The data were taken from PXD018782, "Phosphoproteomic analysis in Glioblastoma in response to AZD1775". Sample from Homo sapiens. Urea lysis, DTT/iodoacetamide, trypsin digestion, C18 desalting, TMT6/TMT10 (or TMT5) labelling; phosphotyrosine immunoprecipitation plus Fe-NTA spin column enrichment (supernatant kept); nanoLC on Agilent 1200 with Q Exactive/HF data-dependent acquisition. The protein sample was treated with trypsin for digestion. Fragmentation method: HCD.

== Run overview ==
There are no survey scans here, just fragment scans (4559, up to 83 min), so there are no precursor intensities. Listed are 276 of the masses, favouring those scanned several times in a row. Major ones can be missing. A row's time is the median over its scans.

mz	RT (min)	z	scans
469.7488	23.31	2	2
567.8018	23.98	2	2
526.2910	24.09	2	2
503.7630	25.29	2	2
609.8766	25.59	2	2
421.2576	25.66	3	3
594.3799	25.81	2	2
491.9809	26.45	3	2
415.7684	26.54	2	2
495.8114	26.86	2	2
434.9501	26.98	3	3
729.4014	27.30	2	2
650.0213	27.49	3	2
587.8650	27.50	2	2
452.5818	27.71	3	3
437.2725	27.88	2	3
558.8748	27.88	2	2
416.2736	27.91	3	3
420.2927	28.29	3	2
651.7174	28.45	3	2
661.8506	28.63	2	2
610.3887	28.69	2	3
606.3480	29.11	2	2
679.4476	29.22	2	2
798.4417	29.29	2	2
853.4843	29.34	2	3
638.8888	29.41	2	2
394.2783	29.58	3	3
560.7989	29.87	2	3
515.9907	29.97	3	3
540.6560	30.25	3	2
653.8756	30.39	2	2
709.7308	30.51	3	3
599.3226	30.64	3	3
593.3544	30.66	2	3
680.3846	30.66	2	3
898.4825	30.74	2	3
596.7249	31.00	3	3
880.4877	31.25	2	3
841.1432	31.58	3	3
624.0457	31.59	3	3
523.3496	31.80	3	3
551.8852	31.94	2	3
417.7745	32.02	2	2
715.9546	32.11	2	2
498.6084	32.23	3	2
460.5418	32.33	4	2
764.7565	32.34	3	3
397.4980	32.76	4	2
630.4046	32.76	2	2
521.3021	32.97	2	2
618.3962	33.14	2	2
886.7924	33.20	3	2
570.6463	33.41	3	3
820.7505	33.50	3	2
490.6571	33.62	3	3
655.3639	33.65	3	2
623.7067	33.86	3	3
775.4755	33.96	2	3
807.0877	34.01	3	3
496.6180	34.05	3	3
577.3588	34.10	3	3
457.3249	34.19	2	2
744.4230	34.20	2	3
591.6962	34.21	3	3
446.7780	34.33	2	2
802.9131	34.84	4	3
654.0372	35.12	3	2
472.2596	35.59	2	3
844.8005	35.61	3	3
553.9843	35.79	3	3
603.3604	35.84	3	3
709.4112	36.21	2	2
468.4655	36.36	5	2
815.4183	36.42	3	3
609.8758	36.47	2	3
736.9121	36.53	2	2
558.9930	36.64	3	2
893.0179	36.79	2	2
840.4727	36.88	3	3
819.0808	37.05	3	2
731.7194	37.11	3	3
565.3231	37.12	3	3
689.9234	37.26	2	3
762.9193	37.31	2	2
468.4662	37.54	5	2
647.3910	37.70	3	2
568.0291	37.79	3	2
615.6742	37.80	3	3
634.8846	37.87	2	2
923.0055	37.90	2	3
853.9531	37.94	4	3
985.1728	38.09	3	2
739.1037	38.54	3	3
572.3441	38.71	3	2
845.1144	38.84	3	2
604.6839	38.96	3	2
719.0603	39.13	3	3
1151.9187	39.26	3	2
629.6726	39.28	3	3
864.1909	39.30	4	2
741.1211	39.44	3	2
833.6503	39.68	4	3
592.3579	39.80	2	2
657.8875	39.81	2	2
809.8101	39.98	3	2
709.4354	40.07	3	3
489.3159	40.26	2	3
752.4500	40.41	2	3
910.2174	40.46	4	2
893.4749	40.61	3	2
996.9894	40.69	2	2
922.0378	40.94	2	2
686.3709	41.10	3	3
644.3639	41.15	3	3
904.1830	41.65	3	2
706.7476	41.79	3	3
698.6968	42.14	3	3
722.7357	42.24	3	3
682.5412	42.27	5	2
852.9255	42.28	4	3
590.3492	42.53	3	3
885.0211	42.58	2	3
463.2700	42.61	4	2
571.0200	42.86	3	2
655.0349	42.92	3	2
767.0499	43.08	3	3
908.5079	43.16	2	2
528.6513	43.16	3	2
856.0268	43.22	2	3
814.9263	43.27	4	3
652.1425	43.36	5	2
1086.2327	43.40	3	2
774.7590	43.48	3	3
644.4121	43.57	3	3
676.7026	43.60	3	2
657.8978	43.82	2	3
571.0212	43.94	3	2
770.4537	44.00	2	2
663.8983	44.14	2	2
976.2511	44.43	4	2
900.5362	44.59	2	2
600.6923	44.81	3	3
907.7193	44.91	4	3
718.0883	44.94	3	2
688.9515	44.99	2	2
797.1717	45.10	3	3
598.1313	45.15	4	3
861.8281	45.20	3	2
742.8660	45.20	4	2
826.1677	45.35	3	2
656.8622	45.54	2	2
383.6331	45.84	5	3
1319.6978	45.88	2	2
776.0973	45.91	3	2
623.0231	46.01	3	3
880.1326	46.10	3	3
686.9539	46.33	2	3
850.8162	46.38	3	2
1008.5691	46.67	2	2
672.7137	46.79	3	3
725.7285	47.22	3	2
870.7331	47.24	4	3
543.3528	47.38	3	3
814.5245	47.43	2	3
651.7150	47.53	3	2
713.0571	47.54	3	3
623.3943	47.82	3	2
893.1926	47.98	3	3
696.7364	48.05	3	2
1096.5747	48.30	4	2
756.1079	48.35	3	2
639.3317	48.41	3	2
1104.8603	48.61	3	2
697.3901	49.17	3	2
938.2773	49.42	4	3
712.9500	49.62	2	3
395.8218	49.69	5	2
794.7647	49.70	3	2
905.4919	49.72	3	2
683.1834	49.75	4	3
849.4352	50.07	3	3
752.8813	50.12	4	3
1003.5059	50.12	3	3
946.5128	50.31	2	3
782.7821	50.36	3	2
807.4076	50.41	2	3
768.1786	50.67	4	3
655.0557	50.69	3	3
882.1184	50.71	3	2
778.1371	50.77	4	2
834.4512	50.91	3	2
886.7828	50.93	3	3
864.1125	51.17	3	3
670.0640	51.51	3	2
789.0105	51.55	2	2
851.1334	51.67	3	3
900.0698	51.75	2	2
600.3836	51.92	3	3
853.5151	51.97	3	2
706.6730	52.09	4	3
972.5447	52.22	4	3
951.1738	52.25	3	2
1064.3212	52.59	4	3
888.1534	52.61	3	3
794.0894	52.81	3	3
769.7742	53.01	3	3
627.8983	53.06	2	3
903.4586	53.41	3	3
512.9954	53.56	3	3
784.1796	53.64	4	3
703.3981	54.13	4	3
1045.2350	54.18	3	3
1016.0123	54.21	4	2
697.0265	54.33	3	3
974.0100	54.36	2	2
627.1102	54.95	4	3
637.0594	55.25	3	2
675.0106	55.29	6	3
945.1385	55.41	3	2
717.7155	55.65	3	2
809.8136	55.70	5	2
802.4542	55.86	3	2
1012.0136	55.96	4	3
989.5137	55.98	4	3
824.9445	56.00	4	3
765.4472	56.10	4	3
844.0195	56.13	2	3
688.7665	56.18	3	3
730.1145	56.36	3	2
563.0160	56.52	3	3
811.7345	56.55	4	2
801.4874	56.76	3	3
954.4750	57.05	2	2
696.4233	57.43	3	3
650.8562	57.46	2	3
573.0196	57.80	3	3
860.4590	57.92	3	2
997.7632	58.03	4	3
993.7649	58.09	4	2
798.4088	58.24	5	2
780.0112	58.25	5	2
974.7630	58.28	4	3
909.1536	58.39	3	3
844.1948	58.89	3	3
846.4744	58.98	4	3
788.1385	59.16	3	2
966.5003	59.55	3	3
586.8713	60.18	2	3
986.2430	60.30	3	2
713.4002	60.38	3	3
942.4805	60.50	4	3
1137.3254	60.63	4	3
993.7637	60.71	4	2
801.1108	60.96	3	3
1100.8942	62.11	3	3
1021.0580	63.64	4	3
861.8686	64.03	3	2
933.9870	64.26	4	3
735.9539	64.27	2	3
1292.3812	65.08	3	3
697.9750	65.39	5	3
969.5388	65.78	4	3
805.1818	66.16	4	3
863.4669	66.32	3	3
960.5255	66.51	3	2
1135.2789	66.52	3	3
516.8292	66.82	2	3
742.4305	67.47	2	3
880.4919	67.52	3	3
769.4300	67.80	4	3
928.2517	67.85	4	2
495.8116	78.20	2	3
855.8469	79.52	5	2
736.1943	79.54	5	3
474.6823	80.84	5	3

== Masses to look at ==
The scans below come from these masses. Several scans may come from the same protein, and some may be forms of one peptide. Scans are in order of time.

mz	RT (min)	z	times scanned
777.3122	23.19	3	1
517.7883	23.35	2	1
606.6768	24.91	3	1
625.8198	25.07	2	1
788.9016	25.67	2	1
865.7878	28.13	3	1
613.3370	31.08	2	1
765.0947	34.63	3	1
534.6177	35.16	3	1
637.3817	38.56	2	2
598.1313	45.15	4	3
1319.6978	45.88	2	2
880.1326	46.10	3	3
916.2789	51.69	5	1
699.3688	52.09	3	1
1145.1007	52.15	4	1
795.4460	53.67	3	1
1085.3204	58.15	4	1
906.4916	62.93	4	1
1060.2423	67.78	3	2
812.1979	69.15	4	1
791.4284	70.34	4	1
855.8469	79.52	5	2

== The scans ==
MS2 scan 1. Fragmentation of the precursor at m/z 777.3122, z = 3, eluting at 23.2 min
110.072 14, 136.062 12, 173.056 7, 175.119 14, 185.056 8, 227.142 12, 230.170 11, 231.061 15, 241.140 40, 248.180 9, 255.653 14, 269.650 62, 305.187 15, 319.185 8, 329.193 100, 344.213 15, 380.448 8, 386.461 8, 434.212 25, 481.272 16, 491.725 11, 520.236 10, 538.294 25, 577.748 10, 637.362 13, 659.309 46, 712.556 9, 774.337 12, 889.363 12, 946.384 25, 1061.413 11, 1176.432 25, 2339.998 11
Annotation: 175.119 -> y1 +R, 329.193 -> y3 +GP, 659.309 -> y7, 774.337 -> y8 +D, 889.363 -> y9 +D, 946.384 -> y10 +G, 1061.413 -> y11 +D, 1176.432 -> y12 +D, 344.213 -> b1 +(tmt)-N, 481.272 -> b2 +H, 241.140 -> b2 2+, 538.294 -> b3 +G, 269.650 -> b3 2+, 637.362 -> b4 +V, 319.185 -> b4 2+, 434.212 -> b6 2+ +DD, 491.725 -> b7 2+ +D, 520.236 -> b8 2+ +G, 577.748 -> b9 2+ +D, 173.056 -> int(DG), 231.061 -> int(DD), 110.072 -> immonium H, 230.170 -> intact tag
Best match: (tmt)-NHGVDDDGDDDGDDGGTDGPR
Probability correct: 99%
Alternatives: none
From: SPARC-like protein 1 (SPARCL1, Q14515)

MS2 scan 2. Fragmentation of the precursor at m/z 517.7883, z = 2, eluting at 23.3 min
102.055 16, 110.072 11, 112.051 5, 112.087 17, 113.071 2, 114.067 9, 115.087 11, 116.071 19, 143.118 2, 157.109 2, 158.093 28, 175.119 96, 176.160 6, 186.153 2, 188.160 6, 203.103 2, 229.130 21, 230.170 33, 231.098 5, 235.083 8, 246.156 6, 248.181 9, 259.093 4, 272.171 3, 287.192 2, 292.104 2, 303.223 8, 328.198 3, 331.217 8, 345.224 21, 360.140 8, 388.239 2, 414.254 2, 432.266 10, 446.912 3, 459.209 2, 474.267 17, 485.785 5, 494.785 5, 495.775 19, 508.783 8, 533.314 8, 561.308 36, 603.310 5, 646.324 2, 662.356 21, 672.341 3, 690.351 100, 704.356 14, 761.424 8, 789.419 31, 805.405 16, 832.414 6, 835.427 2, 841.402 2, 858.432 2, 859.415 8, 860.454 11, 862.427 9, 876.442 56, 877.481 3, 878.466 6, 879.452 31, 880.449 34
Annotation: 175.119 -> y1 +R, 246.156 -> y2 +A, 345.224 -> y3 +V, 474.267 -> y4 +E, 603.310 -> y5 +E, 704.356 -> y6 +T, 331.217 -> b1 +(tmt)-T, 432.266 -> b2 +T, 561.308 -> b3 +E, 690.351 -> b4 +E, 789.419 -> b5 +V, 860.454 -> b6 +A, 157.109 -> y1-H2O, 158.093 -> y1-NH3, 229.130 -> y2-NH3, 328.198 -> y3-NH3, 414.254 -> b2-H2O, 672.341 -> b4-H2O, 303.223 -> a1, 533.314 -> a3, 662.356 -> a4, 761.424 -> a5, 508.783 -> precursor-H2O 2+, 203.103 -> int(TE-CO), 231.098 -> int(TE), 259.093 -> int(EE), 360.140 -> int(TEE), 459.209 -> int(TEEV), 102.055 -> immonium E, 112.087 -> immonium R-NH3, 230.170 -> intact tag
Best match: (tmt)-TTEEVAR
Probability correct: 99%
Alternatives: none
From: Nestin (NES, P48681)

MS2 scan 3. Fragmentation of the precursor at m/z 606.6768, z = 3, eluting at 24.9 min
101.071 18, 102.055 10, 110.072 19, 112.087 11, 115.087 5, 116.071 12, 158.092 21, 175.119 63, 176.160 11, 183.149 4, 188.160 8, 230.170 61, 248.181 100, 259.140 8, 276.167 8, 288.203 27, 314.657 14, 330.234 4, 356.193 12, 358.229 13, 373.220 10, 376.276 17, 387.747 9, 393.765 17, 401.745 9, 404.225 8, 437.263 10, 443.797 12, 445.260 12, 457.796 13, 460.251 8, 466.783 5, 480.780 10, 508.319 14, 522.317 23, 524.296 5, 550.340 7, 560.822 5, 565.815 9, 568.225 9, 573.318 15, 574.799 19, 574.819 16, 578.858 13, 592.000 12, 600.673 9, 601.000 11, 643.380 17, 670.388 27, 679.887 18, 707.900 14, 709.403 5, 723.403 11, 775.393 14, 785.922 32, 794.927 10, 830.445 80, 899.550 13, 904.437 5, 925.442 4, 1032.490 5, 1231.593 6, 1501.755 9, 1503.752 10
Annotation: 175.119 -> y1 +R, 276.167 -> y2 +T, 404.225 -> y3 +Q, 775.393 -> y6 +LEE, 904.437 -> y7 +E, 1032.490 -> y8 +Q, 1231.593 -> y10 +AQ, 393.765 -> b3 2+ +(tmt)-K(tmt)AQ, 457.796 -> b4 2+ +Q, 522.317 -> b5 2+ +E, 578.858 -> b6 2+ +L, 643.380 -> b7 2+ +E, 707.900 -> b8 2+ +E, 158.092 -> y1-NH3, 259.140 -> y2-NH3, 600.673 -> precursor-H2O 3+, 601.000 -> precursor-NH3 3+, 101.071 -> immonium Q, 102.055 -> immonium E, 112.087 -> immonium R-NH3, 230.170 -> intact tag
Best match: (tmt)-K(tmt)AQQELEEQTR
Probability correct: 99%
Alternatives: none
From: Moesin (MSN, P26038)

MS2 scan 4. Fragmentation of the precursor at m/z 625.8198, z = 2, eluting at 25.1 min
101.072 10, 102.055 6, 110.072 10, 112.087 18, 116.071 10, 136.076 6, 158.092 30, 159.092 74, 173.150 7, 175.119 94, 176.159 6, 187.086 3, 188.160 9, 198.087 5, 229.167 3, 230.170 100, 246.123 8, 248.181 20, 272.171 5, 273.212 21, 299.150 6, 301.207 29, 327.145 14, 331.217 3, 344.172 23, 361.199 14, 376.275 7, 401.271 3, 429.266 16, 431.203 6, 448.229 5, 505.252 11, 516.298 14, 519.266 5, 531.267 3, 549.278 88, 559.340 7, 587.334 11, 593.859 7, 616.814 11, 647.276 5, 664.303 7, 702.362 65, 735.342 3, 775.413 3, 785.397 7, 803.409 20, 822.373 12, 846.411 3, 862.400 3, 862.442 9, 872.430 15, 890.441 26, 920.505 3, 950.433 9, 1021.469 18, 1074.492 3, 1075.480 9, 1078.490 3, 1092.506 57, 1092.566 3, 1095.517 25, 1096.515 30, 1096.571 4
Annotation: 175.119 -> y1 +R, 361.199 -> y2 +W, 448.229 -> y3 +S, 549.278 -> y4 +T, 664.303 -> y5 +D, 735.342 -> y6 +A, 822.373 -> y7 +S, 950.433 -> y8 +Q, 301.207 -> b1 +(tmt)-A, 429.266 -> b2 +Q, 516.298 -> b3 +S, 587.334 -> b4 +A, 702.362 -> b5 +D, 803.409 -> b6 +T, 890.441 -> b7 +S, 158.092 -> y1-NH3, 344.172 -> y2-NH3, 431.203 -> y3-NH3, 531.267 -> y4-H2O, 647.276 -> y5-NH3, 785.397 -> b6-H2O, 872.430 -> b7-H2O, 273.212 -> a1, 401.271 -> a2, 559.340 -> a4, 775.413 -> a6, 862.442 -> a7, 616.814 -> precursor-H2O 2+, 101.072 -> immonium Q, 112.087 -> immonium R-NH3, 159.092 -> immonium W, 230.170 -> intact tag
Best match: (tmt)-AQSADTSWR
Probability correct: 99%
Alternatives: none
From: Nestin (NES, P48681)

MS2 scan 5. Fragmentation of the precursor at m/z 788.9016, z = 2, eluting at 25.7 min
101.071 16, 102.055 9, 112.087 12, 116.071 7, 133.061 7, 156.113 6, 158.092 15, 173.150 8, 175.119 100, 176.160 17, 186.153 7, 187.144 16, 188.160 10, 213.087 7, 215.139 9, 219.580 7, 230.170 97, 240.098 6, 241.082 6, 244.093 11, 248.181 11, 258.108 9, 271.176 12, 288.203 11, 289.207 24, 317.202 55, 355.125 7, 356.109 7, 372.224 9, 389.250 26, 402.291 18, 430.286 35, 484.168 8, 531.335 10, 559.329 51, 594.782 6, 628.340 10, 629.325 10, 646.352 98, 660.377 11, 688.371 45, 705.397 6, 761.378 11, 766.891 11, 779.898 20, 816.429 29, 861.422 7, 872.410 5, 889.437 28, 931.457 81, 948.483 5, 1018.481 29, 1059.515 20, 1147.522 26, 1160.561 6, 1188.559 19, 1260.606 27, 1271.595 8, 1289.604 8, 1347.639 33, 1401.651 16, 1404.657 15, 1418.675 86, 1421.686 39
Annotation: 175.119 -> y1 +R, 288.203 -> y2 +L, 389.250 -> y3 +T, 646.352 -> y5 +QE, 761.378 -> y6 +D, 889.437 -> y7 +Q, 1018.481 -> y8 +E, 1147.522 -> y9 +E, 1260.606 -> y10 +L, 317.202 -> b1 +(tmt)-S, 430.286 -> b2 +L, 559.329 -> b3 +E, 688.371 -> b4 +E, 816.429 -> b5 +Q, 931.457 -> b6 +D, 1059.515 -> b7 +Q, 1188.559 -> b8 +E, 1289.604 -> b9 +T, 158.092 -> y1-NH3, 271.176 -> y2-NH3, 372.224 -> y3-NH3, 628.340 -> y5-H2O, 629.325 -> y5-NH3, 872.410 -> y7-NH3, 1271.595 -> b9-H2O, 289.207 -> a1, 402.291 -> a2, 531.335 -> a3, 660.377 -> a4, 1160.561 -> a8, 779.898 -> precursor-H2O 2+, 187.144 -> int(TL-CO), 215.139 -> int(TL), 240.098 -> int(EQ-H2O), 244.093 -> int(QD), 258.108 -> int(EQ), 101.071 -> immonium Q, 102.055 -> immonium E, 112.087 -> immonium R-NH3, 230.170 -> intact tag
Best match: (tmt)-SLEEQDQETLR
Probability correct: 90%
Alternatives: none
From: Nestin (NES, P48681)

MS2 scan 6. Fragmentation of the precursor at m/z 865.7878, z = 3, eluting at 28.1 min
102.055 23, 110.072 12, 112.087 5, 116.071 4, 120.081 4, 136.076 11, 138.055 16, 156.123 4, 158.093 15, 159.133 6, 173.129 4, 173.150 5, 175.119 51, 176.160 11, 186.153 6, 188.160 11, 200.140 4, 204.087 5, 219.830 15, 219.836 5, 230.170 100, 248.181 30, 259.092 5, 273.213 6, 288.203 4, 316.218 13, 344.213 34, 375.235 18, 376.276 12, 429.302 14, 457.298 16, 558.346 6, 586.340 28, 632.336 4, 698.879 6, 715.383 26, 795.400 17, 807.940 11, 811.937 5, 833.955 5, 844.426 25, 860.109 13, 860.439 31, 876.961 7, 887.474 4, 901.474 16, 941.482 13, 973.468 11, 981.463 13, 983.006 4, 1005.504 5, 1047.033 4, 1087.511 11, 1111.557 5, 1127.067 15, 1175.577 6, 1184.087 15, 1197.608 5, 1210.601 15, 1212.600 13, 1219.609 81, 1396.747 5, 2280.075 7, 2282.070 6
Annotation: 175.119 -> y1 +R, 288.203 -> y2 +L, 375.235 -> y3 +S, 632.336 -> y5 +QE, 795.400 -> y6 +Y, 981.463 -> y8 +GE, 811.937 -> y12 2+, 1005.504 -> y15 2+ +EEE, 344.213 -> b1 +(tmt)-N, 457.298 -> b2 +L, 586.340 -> b3 +E, 715.383 -> b4 +E, 844.426 -> b5 +E, 973.468 -> b6 +E, 1087.511 -> b7 +N, 807.940 -> b10 2+ +LGK(tmt), 158.093 -> y1-NH3, 316.218 -> a1, 429.302 -> a2, 558.346 -> a3, 860.109 -> precursor-NH3 3+, 102.055 -> immonium E, 112.087 -> immonium R-NH3, 136.076 -> immonium Y, 230.170 -> intact tag, 860.439 -> precursor-NH3 3+ M+1
Best match: (tmt)-NLEEEENLGK(tmt)GEYQESLR
Probability correct: 99%
Alternatives: none
From: Nestin (NES, P48681)

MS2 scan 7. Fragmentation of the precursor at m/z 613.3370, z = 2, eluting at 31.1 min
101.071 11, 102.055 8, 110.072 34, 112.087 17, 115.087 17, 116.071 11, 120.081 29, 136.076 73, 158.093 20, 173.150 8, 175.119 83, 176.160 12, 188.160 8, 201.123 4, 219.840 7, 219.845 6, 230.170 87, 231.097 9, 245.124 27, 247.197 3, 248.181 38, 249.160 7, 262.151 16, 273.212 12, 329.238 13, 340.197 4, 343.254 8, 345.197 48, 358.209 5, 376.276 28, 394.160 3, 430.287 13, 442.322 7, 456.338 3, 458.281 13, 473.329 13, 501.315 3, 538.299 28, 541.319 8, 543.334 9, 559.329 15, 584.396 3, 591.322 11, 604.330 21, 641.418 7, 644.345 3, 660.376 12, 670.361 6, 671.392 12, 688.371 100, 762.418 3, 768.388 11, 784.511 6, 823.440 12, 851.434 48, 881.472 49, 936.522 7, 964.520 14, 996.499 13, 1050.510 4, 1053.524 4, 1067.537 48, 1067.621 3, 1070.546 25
Annotation: 175.119 -> y1 +R, 262.151 -> y2 +S, 538.299 -> y4 +YL, 768.388 -> y6 +TE, 881.472 -> y7 +L, 345.197 -> b1 +(tmt)-D, 458.281 -> b2 +L, 559.329 -> b3 +T, 688.371 -> b4 +E, 851.434 -> b5 +Y, 964.520 -> b6 +L, 158.093 -> y1-NH3, 245.124 -> y2-NH3, 358.209 -> y3-NH3, 541.319 -> b3-H2O, 670.361 -> b4-H2O, 430.287 -> a2, 660.376 -> a4, 823.440 -> a5, 936.522 -> a6, 604.330 -> precursor-H2O 2+, 201.123 -> int(LS), 231.097 -> int(TE), 394.160 -> int(TEY), 102.055 -> immonium E, 112.087 -> immonium R-NH3, 136.076 -> immonium Y, 230.170 -> intact tag
Best match: (tmt)-DLTEYLSR
Probability correct: 99%
Alternatives: none
From: Heterogeneous nuclear ribonucleoprotein D-like (HNRNPDL, O14979)

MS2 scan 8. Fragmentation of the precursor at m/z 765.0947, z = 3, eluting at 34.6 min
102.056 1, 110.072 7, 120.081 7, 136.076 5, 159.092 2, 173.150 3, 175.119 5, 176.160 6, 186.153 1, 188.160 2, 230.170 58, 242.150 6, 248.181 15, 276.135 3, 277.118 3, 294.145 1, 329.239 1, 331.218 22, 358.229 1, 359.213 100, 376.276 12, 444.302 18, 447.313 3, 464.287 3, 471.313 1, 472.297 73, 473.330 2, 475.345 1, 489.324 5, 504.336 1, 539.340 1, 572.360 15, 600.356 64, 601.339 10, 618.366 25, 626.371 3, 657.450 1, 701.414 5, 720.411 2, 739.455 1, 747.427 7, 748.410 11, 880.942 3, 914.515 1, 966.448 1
Annotation: 175.119 -> y1 +R, 444.302 -> y3 +RI, 572.360 -> y4 +Q, 359.213 -> b1 +(tmt)-E, 472.297 -> b2 +L, 600.356 -> b3 +Q, 331.218 -> a1, 242.150 -> int(LQ), 102.056 -> immonium E, 136.076 -> immonium Y, 230.170 -> intact tag
Best match: (tmt)-ELQQK(tmt)TENYEQRIR
Probability correct: 75%
Alternatives: none
From: TRAF family member-associated NF-kappa-B activator (TANK, Q92844), if the peptide is right

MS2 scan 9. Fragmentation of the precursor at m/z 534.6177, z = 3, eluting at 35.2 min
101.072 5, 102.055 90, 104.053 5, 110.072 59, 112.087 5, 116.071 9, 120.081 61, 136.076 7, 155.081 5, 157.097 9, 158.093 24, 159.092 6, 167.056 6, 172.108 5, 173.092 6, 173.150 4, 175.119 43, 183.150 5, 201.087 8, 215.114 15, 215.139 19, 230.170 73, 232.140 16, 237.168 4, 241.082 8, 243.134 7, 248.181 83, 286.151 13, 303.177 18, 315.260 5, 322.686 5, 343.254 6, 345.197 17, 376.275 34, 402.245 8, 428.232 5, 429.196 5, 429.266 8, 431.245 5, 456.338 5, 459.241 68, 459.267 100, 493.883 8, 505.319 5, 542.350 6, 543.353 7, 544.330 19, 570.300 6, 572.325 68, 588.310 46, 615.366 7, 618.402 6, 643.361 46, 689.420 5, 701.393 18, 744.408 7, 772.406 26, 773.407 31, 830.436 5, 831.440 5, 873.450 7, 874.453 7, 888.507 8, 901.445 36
Annotation: 175.119 -> y1 +R, 232.140 -> y2 +G, 303.177 -> y3 +A, 402.245 -> y4 +V, 459.267 -> y5 +G, 588.310 -> y6 +E, 701.393 -> y7 +L, 830.436 -> y8 +E, 345.197 -> b1 +(tmt)-D, 459.241 -> b2 +N, 572.325 -> b3 +L, 643.361 -> b4 +A, 772.406 -> b5 +E, 901.445 -> b6 +E, 158.093 -> y1-NH3, 215.114 -> y2-NH3, 286.151 -> y3-NH3, 570.300 -> y6-H2O, 431.245 -> a2, 544.330 -> a3, 615.366 -> a4, 744.408 -> a5, 873.450 -> a6, 157.097 -> int(GV), 173.092 -> int(AE-CO), 201.087 -> int(AE), 215.139 -> int(EL-CO), 243.134 -> int(EL), 429.196 -> int(ELEG), 102.055 -> immonium E, 112.087 -> immonium R-NH3, 230.170 -> intact tag, 831.440 -> y8 M+1, 874.453 -> a6 M+1
Best match: (tmt)-DNLAEELEGVAGR
Probability correct: 99%
Alternatives: none
From: Nestin (NES, P48681)

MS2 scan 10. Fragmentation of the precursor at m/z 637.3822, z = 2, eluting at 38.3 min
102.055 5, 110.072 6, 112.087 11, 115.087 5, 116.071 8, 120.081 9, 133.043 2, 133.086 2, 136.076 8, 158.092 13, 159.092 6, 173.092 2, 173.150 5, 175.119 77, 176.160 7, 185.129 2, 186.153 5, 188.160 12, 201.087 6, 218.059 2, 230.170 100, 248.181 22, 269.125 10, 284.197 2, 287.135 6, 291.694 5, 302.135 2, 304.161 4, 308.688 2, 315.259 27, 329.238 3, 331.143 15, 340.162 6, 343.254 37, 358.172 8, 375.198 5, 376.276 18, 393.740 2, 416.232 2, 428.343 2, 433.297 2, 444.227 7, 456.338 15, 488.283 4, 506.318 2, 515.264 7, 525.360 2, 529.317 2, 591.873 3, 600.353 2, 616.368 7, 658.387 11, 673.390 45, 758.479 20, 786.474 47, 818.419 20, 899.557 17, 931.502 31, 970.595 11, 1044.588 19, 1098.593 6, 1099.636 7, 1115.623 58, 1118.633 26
Annotation: 175.119 -> y1 +R, 304.161 -> y2 +E, 375.198 -> y3 +A, 488.283 -> y4 +L, 658.387 -> y6 +GL, 818.419 -> y7 +C(cam), 931.502 -> y8 +L, 343.254 -> b1 +(tmt)-L, 456.338 -> b2 +L, 616.368 -> b3 +C(cam), 673.390 -> b4 +G, 786.474 -> b5 +L, 899.557 -> b6 +L, 970.595 -> b7 +A, 1099.636 -> b8 +E, 158.092 -> y1-NH3, 287.135 -> y2-NH3, 358.172 -> y3-NH3, 315.259 -> a1, 428.343 -> a2, 758.479 -> a5, 173.092 -> int(AE-CO), 185.129 -> int(LA), 201.087 -> int(AE), 218.059 -> int(C(cam)G), 284.197 -> int(GLL), 331.143 -> int(LC(cam)G), 444.227 -> int(LC(cam)GL), 102.055 -> immonium E, 112.087 -> immonium R-NH3, 133.043 -> immonium C(cam), 230.170 -> intact tag
Best match: (tmt)-LLC(cam)GLLAER
Probability correct: 99%
Alternatives: none
From: Macrophage migration inhibitory factor (MIF, P14174)

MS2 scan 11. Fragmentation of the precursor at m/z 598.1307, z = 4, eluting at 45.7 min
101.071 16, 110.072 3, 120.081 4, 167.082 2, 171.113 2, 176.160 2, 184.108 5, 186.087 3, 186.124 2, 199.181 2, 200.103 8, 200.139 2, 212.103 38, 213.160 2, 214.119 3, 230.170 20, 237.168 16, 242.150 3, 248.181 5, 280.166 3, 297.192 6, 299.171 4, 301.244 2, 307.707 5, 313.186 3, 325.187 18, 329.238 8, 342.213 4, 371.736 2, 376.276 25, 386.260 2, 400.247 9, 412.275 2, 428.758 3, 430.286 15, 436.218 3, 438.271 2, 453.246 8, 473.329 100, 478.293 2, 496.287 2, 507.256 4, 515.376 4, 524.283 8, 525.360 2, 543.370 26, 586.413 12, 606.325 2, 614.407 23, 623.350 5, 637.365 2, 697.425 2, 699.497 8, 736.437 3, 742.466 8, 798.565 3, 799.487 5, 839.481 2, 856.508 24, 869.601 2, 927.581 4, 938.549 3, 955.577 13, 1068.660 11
Annotation: 376.276 -> y1 +K(tmt), 473.329 -> y2 +P, 237.168 -> y2 2+, 586.413 -> y3 +L, 699.497 -> y4 +L, 798.565 -> y5 +V, 869.601 -> y6 +A, 329.238 -> b1 +(tmt)-V, 430.286 -> b2 +T, 543.370 -> b3 +I, 614.407 -> b4 +A, 742.466 -> b5 +Q, 799.487 -> b6 +G, 856.508 -> b7 +G, 955.577 -> b8 +V, 1068.660 -> b9 +L, 412.275 -> b2-H2O, 525.360 -> b3-H2O, 839.481 -> b7-NH3, 938.549 -> b8-NH3, 301.244 -> a1, 515.376 -> a3, 927.581 -> a8, 171.113 -> int(AV), 184.108 -> int(PN-CO), 186.087 -> int(QG), 200.103 -> int(AQ), 212.103 -> int(PN), 213.160 -> int(VL), 214.119 -> int(GGV), 242.150 -> int(IQ), 299.171 -> int(QAV), 313.186 -> int(IAQ), 325.187 -> int(LPN), 438.271 -> int(LPNI), 453.246 -> int(PNIQ), 524.283 -> int(PNIQA), 623.350 -> int(PNIQAV), 101.071 -> immonium Q, 230.170 -> intact tag
Best match: (tmt)-VTIAQGGVLPNIQAVLLPK(tmt)
Probability correct: 99%
Alternatives: none
From: Histone H2A type 2-A (H2AC18, Q6FI13) (or a close relative)

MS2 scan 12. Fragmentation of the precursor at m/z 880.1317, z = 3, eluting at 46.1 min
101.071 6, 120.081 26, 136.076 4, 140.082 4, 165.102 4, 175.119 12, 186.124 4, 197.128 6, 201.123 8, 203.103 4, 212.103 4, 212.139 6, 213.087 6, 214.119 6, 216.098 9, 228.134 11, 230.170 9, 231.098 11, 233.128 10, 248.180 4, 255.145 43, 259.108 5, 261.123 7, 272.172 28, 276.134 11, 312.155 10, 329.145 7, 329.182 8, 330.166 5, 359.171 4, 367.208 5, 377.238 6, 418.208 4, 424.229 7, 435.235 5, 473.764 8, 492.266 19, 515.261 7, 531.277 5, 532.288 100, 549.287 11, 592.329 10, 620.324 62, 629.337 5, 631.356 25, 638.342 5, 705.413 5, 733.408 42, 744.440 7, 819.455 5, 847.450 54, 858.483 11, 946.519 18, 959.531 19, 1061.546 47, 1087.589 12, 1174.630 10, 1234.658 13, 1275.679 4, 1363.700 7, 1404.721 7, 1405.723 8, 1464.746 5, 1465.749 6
Annotation: 175.119 -> y1 +R, 272.172 -> y2 +P, 435.235 -> y3 +Y, 532.288 -> y4 +P, 631.356 -> y5 +V, 744.440 -> y6 +L, 858.483 -> y7 +N, 959.531 -> y8 +T, 1087.589 -> y9 +Q, 1234.658 -> y10 +F, 1363.700 -> y11 +E, 1464.746 -> y12 +T, 377.238 -> b1 +(tmt)-F, 492.266 -> b2 +D, 549.287 -> b3 +G, 620.324 -> b4 +A, 733.408 -> b5 +L, 847.450 -> b6 +N, 946.519 -> b7 +V, 1061.546 -> b8 +D, 1174.630 -> b9 +L, 1275.679 -> b10 +T, 1404.721 -> b11 +E, 255.145 -> y2-NH3, 418.208 -> y3-NH3, 515.261 -> y4-NH3, 531.277 -> b3-H2O, 592.329 -> a4, 705.413 -> a5, 819.455 -> a6, 186.124 -> int(NV-CO), 197.128 -> int(VP), 203.103 -> int(TE-CO), 213.087 -> int(TE-H2O), 214.119 -> int(NV), 216.098 -> int(TN), 228.134 -> int(LN), 231.098 -> int(TE), 233.128 -> int(PY-CO), 261.123 -> int(PY), 276.134 -> int(FQ), 312.155 -> int(DLT-H2O), 329.145 -> int(NVD), 329.182 -> int(TNL), 330.166 -> int(DLT), 101.071 -> immonium Q, 120.081 -> immonium F, 136.076 -> immonium Y, 230.170 -> intact tag, 1405.723 -> b11 M+1, 1465.749 -> y12 M+1
Best match: (tmt)-FDGALNVDLTEFQTNLVPYPR
Probability correct: 99%
Alternatives: none
From: Tubulin alpha-1A chain (TUBA1A, Q71U36) (or a close relative)

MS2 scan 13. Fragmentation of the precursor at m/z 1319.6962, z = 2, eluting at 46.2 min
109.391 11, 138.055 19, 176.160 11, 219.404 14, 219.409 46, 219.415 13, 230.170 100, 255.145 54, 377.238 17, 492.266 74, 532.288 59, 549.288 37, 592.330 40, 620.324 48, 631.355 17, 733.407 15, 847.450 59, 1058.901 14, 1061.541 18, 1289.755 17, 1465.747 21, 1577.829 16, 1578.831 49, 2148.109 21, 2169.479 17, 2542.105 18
Same neutral mass as scan 12, at another charge and at about the same time. Shared peaks include that scan's b2, b3, b4, b5, b6, b8, y4 and y5.
Annotation: 532.288 -> y4, 631.355 -> y5 +V, 1577.829 -> y13, 377.238 -> b1 +(tmt)-F, 492.266 -> b2 +D, 549.288 -> b3 +G, 620.324 -> b4 +A, 733.407 -> b5 +L, 847.450 -> b6 +N, 1061.541 -> b8 +VD, 255.145 -> y2-NH3, 592.330 -> a4, 230.170 -> intact tag
Best match: (tmt)-FDGALNVDLTEFQTNLVPYPR
Probability correct: 90%
Alternatives: none
From: Tubulin alpha-1A chain (TUBA1A, Q71U36) (or a close relative)

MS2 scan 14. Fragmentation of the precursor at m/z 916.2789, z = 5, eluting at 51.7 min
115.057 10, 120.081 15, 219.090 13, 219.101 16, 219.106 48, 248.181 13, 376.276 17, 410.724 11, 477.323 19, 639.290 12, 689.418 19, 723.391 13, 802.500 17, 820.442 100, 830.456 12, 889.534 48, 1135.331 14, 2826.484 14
Annotation: 376.276 -> y1 +K(tmt), 477.323 -> y2 +T, 723.391 -> y4 +MD, 820.442 -> y5 +P, 410.724 -> y5 2+, 689.418 -> b5, 802.500 -> b6 +L, 889.534 -> b7 +S, 120.081 -> immonium F
Best match: (tmt)-VFVGGLSPDTSEEQIK(tmt)EYFGAFGEIENIELPMDTK(tmt)
Probability correct: 60%
Alternatives: none
From: Heterogeneous nuclear ribonucleoprotein D-like (HNRNPDL, O14979), if the peptide is right

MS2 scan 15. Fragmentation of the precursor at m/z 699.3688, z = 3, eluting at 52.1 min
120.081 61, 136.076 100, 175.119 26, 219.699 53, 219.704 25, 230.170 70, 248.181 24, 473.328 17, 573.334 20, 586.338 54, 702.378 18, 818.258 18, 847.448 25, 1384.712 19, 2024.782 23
Annotation: 175.119 -> y1 +R, 573.334 -> y5, 702.378 -> y6 +E, 586.338 -> b3 +(tmt)-LQD, 847.448 -> b5 +FN, 120.081 -> immonium F, 136.076 -> immonium Y, 230.170 -> intact tag
Best match: (tmt)-LQDFNVGDYIEAVLDR
Probability correct: 90%
Alternatives: none
From: Glycogen phosphorylase, brain form (PYGB, P11216)

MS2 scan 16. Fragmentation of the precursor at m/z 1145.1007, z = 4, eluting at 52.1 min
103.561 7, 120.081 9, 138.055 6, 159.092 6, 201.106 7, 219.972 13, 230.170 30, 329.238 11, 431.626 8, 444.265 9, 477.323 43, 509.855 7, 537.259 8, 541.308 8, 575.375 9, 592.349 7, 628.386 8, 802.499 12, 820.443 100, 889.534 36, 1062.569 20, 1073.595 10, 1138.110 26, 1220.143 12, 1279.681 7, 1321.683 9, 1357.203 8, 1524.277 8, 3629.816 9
Annotation: 477.323 -> y2 +TK(tmt), 592.349 -> y3 +D, 820.443 -> y5 +PM, 1062.569 -> y7 +EL, 329.238 -> b1 +(tmt)-V, 575.375 -> b3 +FV, 802.499 -> b6 +GGL, 889.534 -> b7 +S, 1073.595 -> b16 2+, 1138.110 -> b17 2+ +E, 1321.683 -> b20 2+ +YFG, 1357.203 -> b21 2+ +A, 120.081 -> immonium F, 230.170 -> intact tag
Best match: (tmt)-VFVGGLSPDTSEEQIK(tmt)EYFGAFGEIENIELPMDTK(tmt)
Probability correct: 90%
Alternatives: none
From: Heterogeneous nuclear ribonucleoprotein D-like (HNRNPDL, O14979)

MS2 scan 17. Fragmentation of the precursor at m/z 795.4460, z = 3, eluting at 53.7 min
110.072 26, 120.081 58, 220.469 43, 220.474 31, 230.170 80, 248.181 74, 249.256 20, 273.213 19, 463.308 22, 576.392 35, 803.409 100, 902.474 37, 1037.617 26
Annotation: 463.308 -> y2 +SK(tmt), 576.392 -> y3 +L, 1037.617 -> y7, 803.409 -> b7, 902.474 -> b8 +V, 273.213 -> a1, 120.081 -> immonium F, 230.170 -> intact tag
Best match: (tmt)-AGATSEGVLANFFNSLLSK(tmt)
Probability correct: 90%
Alternatives: none
From: Cytoplasmic dynein 1 light intermediate chain 1 (DYNC1LI1, Q9Y6G9)

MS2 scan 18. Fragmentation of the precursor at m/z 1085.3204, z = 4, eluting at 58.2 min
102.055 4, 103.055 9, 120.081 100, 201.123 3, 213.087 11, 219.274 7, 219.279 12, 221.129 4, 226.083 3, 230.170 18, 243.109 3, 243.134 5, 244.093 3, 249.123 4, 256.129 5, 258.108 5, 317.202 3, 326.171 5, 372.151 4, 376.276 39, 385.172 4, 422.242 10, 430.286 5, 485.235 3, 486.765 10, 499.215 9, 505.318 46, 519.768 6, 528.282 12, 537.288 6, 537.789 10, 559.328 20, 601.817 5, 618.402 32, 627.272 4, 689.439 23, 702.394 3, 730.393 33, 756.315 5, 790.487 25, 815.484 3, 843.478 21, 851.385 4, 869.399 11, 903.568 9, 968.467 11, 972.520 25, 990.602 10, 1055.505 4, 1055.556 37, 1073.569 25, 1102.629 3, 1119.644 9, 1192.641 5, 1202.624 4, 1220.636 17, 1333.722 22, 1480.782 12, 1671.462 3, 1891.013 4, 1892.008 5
Annotation: 376.276 -> y1 +K(tmt), 505.318 -> y2 +E, 618.402 -> y3 +L, 689.439 -> y4 +A, 790.487 -> y5 +T, 903.568 -> y6 +L, 990.602 -> y7 +S, 1119.644 -> y8 +E, 1891.013 -> y15, 317.202 -> b1 +(tmt)-S, 430.286 -> b2 +L, 559.328 -> b3 +E, 730.393 -> b5 +GN, 843.478 -> b6 +L, 972.520 -> b7 +E, 1073.569 -> b8 +T, 1220.636 -> b9 +F, 1333.722 -> b10 +L, 1480.782 -> b11 +F, 1102.629 -> y8-NH3, 1055.556 -> b8-H2O, 1202.624 -> b9-H2O, 702.394 -> a5, 815.484 -> a6, 1192.641 -> a9, 201.123 -> int(SL), 221.129 -> int(TF-CO), 226.083 -> int(EN-H2O), 243.109 -> int(NQ), 243.134 -> int(LE), 244.093 -> int(EN), 249.123 -> int(TF), 256.129 -> int(PGT), 258.108 -> int(QE), 372.151 -> int(ENQ), 385.172 -> int(PGTE), 485.235 -> int(NQEL), 499.215 -> int(PGTEN), 627.272 -> int(PGTENQ), 102.055 -> immonium E, 120.081 -> immonium F, 230.170 -> intact tag, 1892.008 -> y15 M+1
Best match: (tmt)-SLEGNLETFLFPGTENQELVSSLQENLESLTALEK(tmt)
Probability correct: 99%
Alternatives: none
From: Nestin (NES, P48681)

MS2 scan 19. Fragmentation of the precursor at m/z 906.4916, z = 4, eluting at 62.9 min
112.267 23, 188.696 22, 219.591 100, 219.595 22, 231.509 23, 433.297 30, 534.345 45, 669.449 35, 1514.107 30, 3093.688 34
Annotation: 433.297 -> y2 +GK(tmt), 534.345 -> y3 +T, 669.449 -> b5
Best match: (tmt)-GLGLVYELGNEQDQQELVSTLVETLMTGK(tmt)
Probability correct: 60%
Alternatives: none
From: Proteasome adapter and scaffold protein ECM29 (ECPAS, Q5VYK3), if the peptide is right

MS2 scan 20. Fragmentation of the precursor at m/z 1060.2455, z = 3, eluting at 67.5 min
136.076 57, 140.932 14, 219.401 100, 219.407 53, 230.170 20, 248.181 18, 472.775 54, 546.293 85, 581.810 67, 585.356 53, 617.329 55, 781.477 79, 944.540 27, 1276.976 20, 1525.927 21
Annotation: 585.356 -> b5, 781.477 -> b7 +PV, 944.540 -> b8 +Y, 136.076 -> immonium Y, 230.170 -> intact tag
Best match: (tmt)-VGAGAPVYM(ox)AAVLEYLTAEILELAGNAAR
Probability correct: 60%
Alternatives: none
From: Histone H2A type 2-A (H2AC18, Q6FI13) (or a close relative), if the peptide is right

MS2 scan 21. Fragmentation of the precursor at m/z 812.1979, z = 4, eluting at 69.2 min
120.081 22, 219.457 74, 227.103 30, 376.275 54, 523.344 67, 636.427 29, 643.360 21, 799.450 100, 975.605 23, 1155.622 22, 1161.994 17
Annotation: 376.275 -> y1 +K(tmt), 523.344 -> y2 +F, 636.427 -> y3 +L, 975.605 -> y6 +PEL, 643.360 -> b4, 799.450 -> b6 +GV, 1155.622 -> b9 +IQD, 227.103 -> int(PE), 120.081 -> immonium F
Best match: (tmt)-LDQGGVIQDFINALDQLSNPELLFK(tmt)
Probability correct: 90%
Alternatives: none
From: DNA-dependent protein kinase catalytic subunit (PRKDC, P78527)

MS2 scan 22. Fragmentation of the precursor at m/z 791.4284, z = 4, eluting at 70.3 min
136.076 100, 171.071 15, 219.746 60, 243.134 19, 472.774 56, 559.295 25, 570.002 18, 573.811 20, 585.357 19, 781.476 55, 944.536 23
Annotation: 559.295 -> y6, 585.357 -> b5, 781.476 -> b7 +PV, 944.536 -> b8 +Y, 243.134 -> int(LE), 136.076 -> immonium Y
Best match: (tmt)-VGAGAPVYMAAVLEYLTAEILELAGNAAR
Probability correct: 60%
Alternatives: none
From: Histone H2A type 2-A (H2AC18, Q6FI13) (or a close relative), if the peptide is right

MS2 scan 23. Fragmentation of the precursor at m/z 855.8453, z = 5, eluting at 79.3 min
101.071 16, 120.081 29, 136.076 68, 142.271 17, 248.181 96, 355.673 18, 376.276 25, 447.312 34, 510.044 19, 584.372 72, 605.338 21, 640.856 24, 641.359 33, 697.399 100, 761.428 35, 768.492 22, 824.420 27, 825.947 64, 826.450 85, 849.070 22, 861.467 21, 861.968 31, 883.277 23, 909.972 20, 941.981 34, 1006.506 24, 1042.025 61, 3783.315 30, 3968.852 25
Annotation: no ion series assigned
Best match: not identified

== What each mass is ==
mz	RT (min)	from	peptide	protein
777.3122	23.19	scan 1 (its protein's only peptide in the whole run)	(tmt)-NHGVDDDGDDDGDDGGTDGPR	SPARCL1 (rests on one peptide)
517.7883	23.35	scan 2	(tmt)-TTEEVAR	NES
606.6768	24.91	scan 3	(tmt)-K(tmt)AQQELEEQTR	MSN
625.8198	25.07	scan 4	(tmt)-AQSADTSWR	NES
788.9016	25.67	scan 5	(tmt)-SLEEQDQETLR	NES
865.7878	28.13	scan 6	(tmt)-NLEEEENLGK(tmt)GEYQESLR	NES
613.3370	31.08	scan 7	(tmt)-DLTEYLSR	HNRNPDL
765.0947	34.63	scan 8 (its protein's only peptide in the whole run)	(tmt)-ELQQK(tmt)TENYEQRIR (uncertain)	TANK, if the peptide is right (rests on one peptide)
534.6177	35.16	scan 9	(tmt)-DNLAEELEGVAGR	NES
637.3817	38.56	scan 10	(tmt)-LLC(cam)GLLAER	MIF
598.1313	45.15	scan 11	(tmt)-VTIAQGGVLPNIQAVLLPK(tmt)	H2AC18 (or a close relative)
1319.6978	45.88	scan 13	(tmt)-FDGALNVDLTEFQTNLVPYPR	TUBA1A (or a close relative)
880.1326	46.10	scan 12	(tmt)-FDGALNVDLTEFQTNLVPYPR	TUBA1A (or a close relative)
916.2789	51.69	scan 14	(tmt)-VFVGGLSPDTSEEQIK(tmt)EYFGAFGEIENIELPMDTK(tmt) (uncertain)	HNRNPDL, if the peptide is right
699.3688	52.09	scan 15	(tmt)-LQDFNVGDYIEAVLDR	PYGB
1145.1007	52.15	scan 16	(tmt)-VFVGGLSPDTSEEQIK(tmt)EYFGAFGEIENIELPMDTK(tmt)	HNRNPDL
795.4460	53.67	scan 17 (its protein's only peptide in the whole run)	(tmt)-AGATSEGVLANFFNSLLSK(tmt)	DYNC1LI1 (rests on one peptide)
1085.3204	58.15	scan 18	(tmt)-SLEGNLETFLFPGTENQELVSSLQENLESLTALEK(tmt)	NES
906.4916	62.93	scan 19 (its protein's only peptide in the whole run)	(tmt)-GLGLVYELGNEQDQQELVSTLVETLMTGK(tmt) (uncertain)	ECPAS, if the peptide is right (rests on one peptide)
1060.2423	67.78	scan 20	(tmt)-VGAGAPVYM(ox)AAVLEYLTAEILELAGNAAR (uncertain)	H2AC18 (or a close relative), if the peptide is right
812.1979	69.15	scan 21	(tmt)-LDQGGVIQDFINALDQLSNPELLFK(tmt)	PRKDC
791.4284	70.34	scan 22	(tmt)-VGAGAPVYMAAVLEYLTAEILELAGNAAR (uncertain)	H2AC18 (or a close relative), if the peptide is right
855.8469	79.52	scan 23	unknown	-

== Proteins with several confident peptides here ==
- Scans 2, 4, 5, 6, 9 and 18: 6 peptides of Nestin (NES, P48681). These scans cover residues 45-53, 82-94, 105-111, 638-672, 746-756 and 916-933 of its 1621 residues.
- Scans 7 and 16: 2 peptides of Heterogeneous nuclear ribonucleoprotein D-like (HNRNPDL, O14979). These scans cover residues 163-170 and 235-269 of its 420 residues. Scan 14 may belong here too.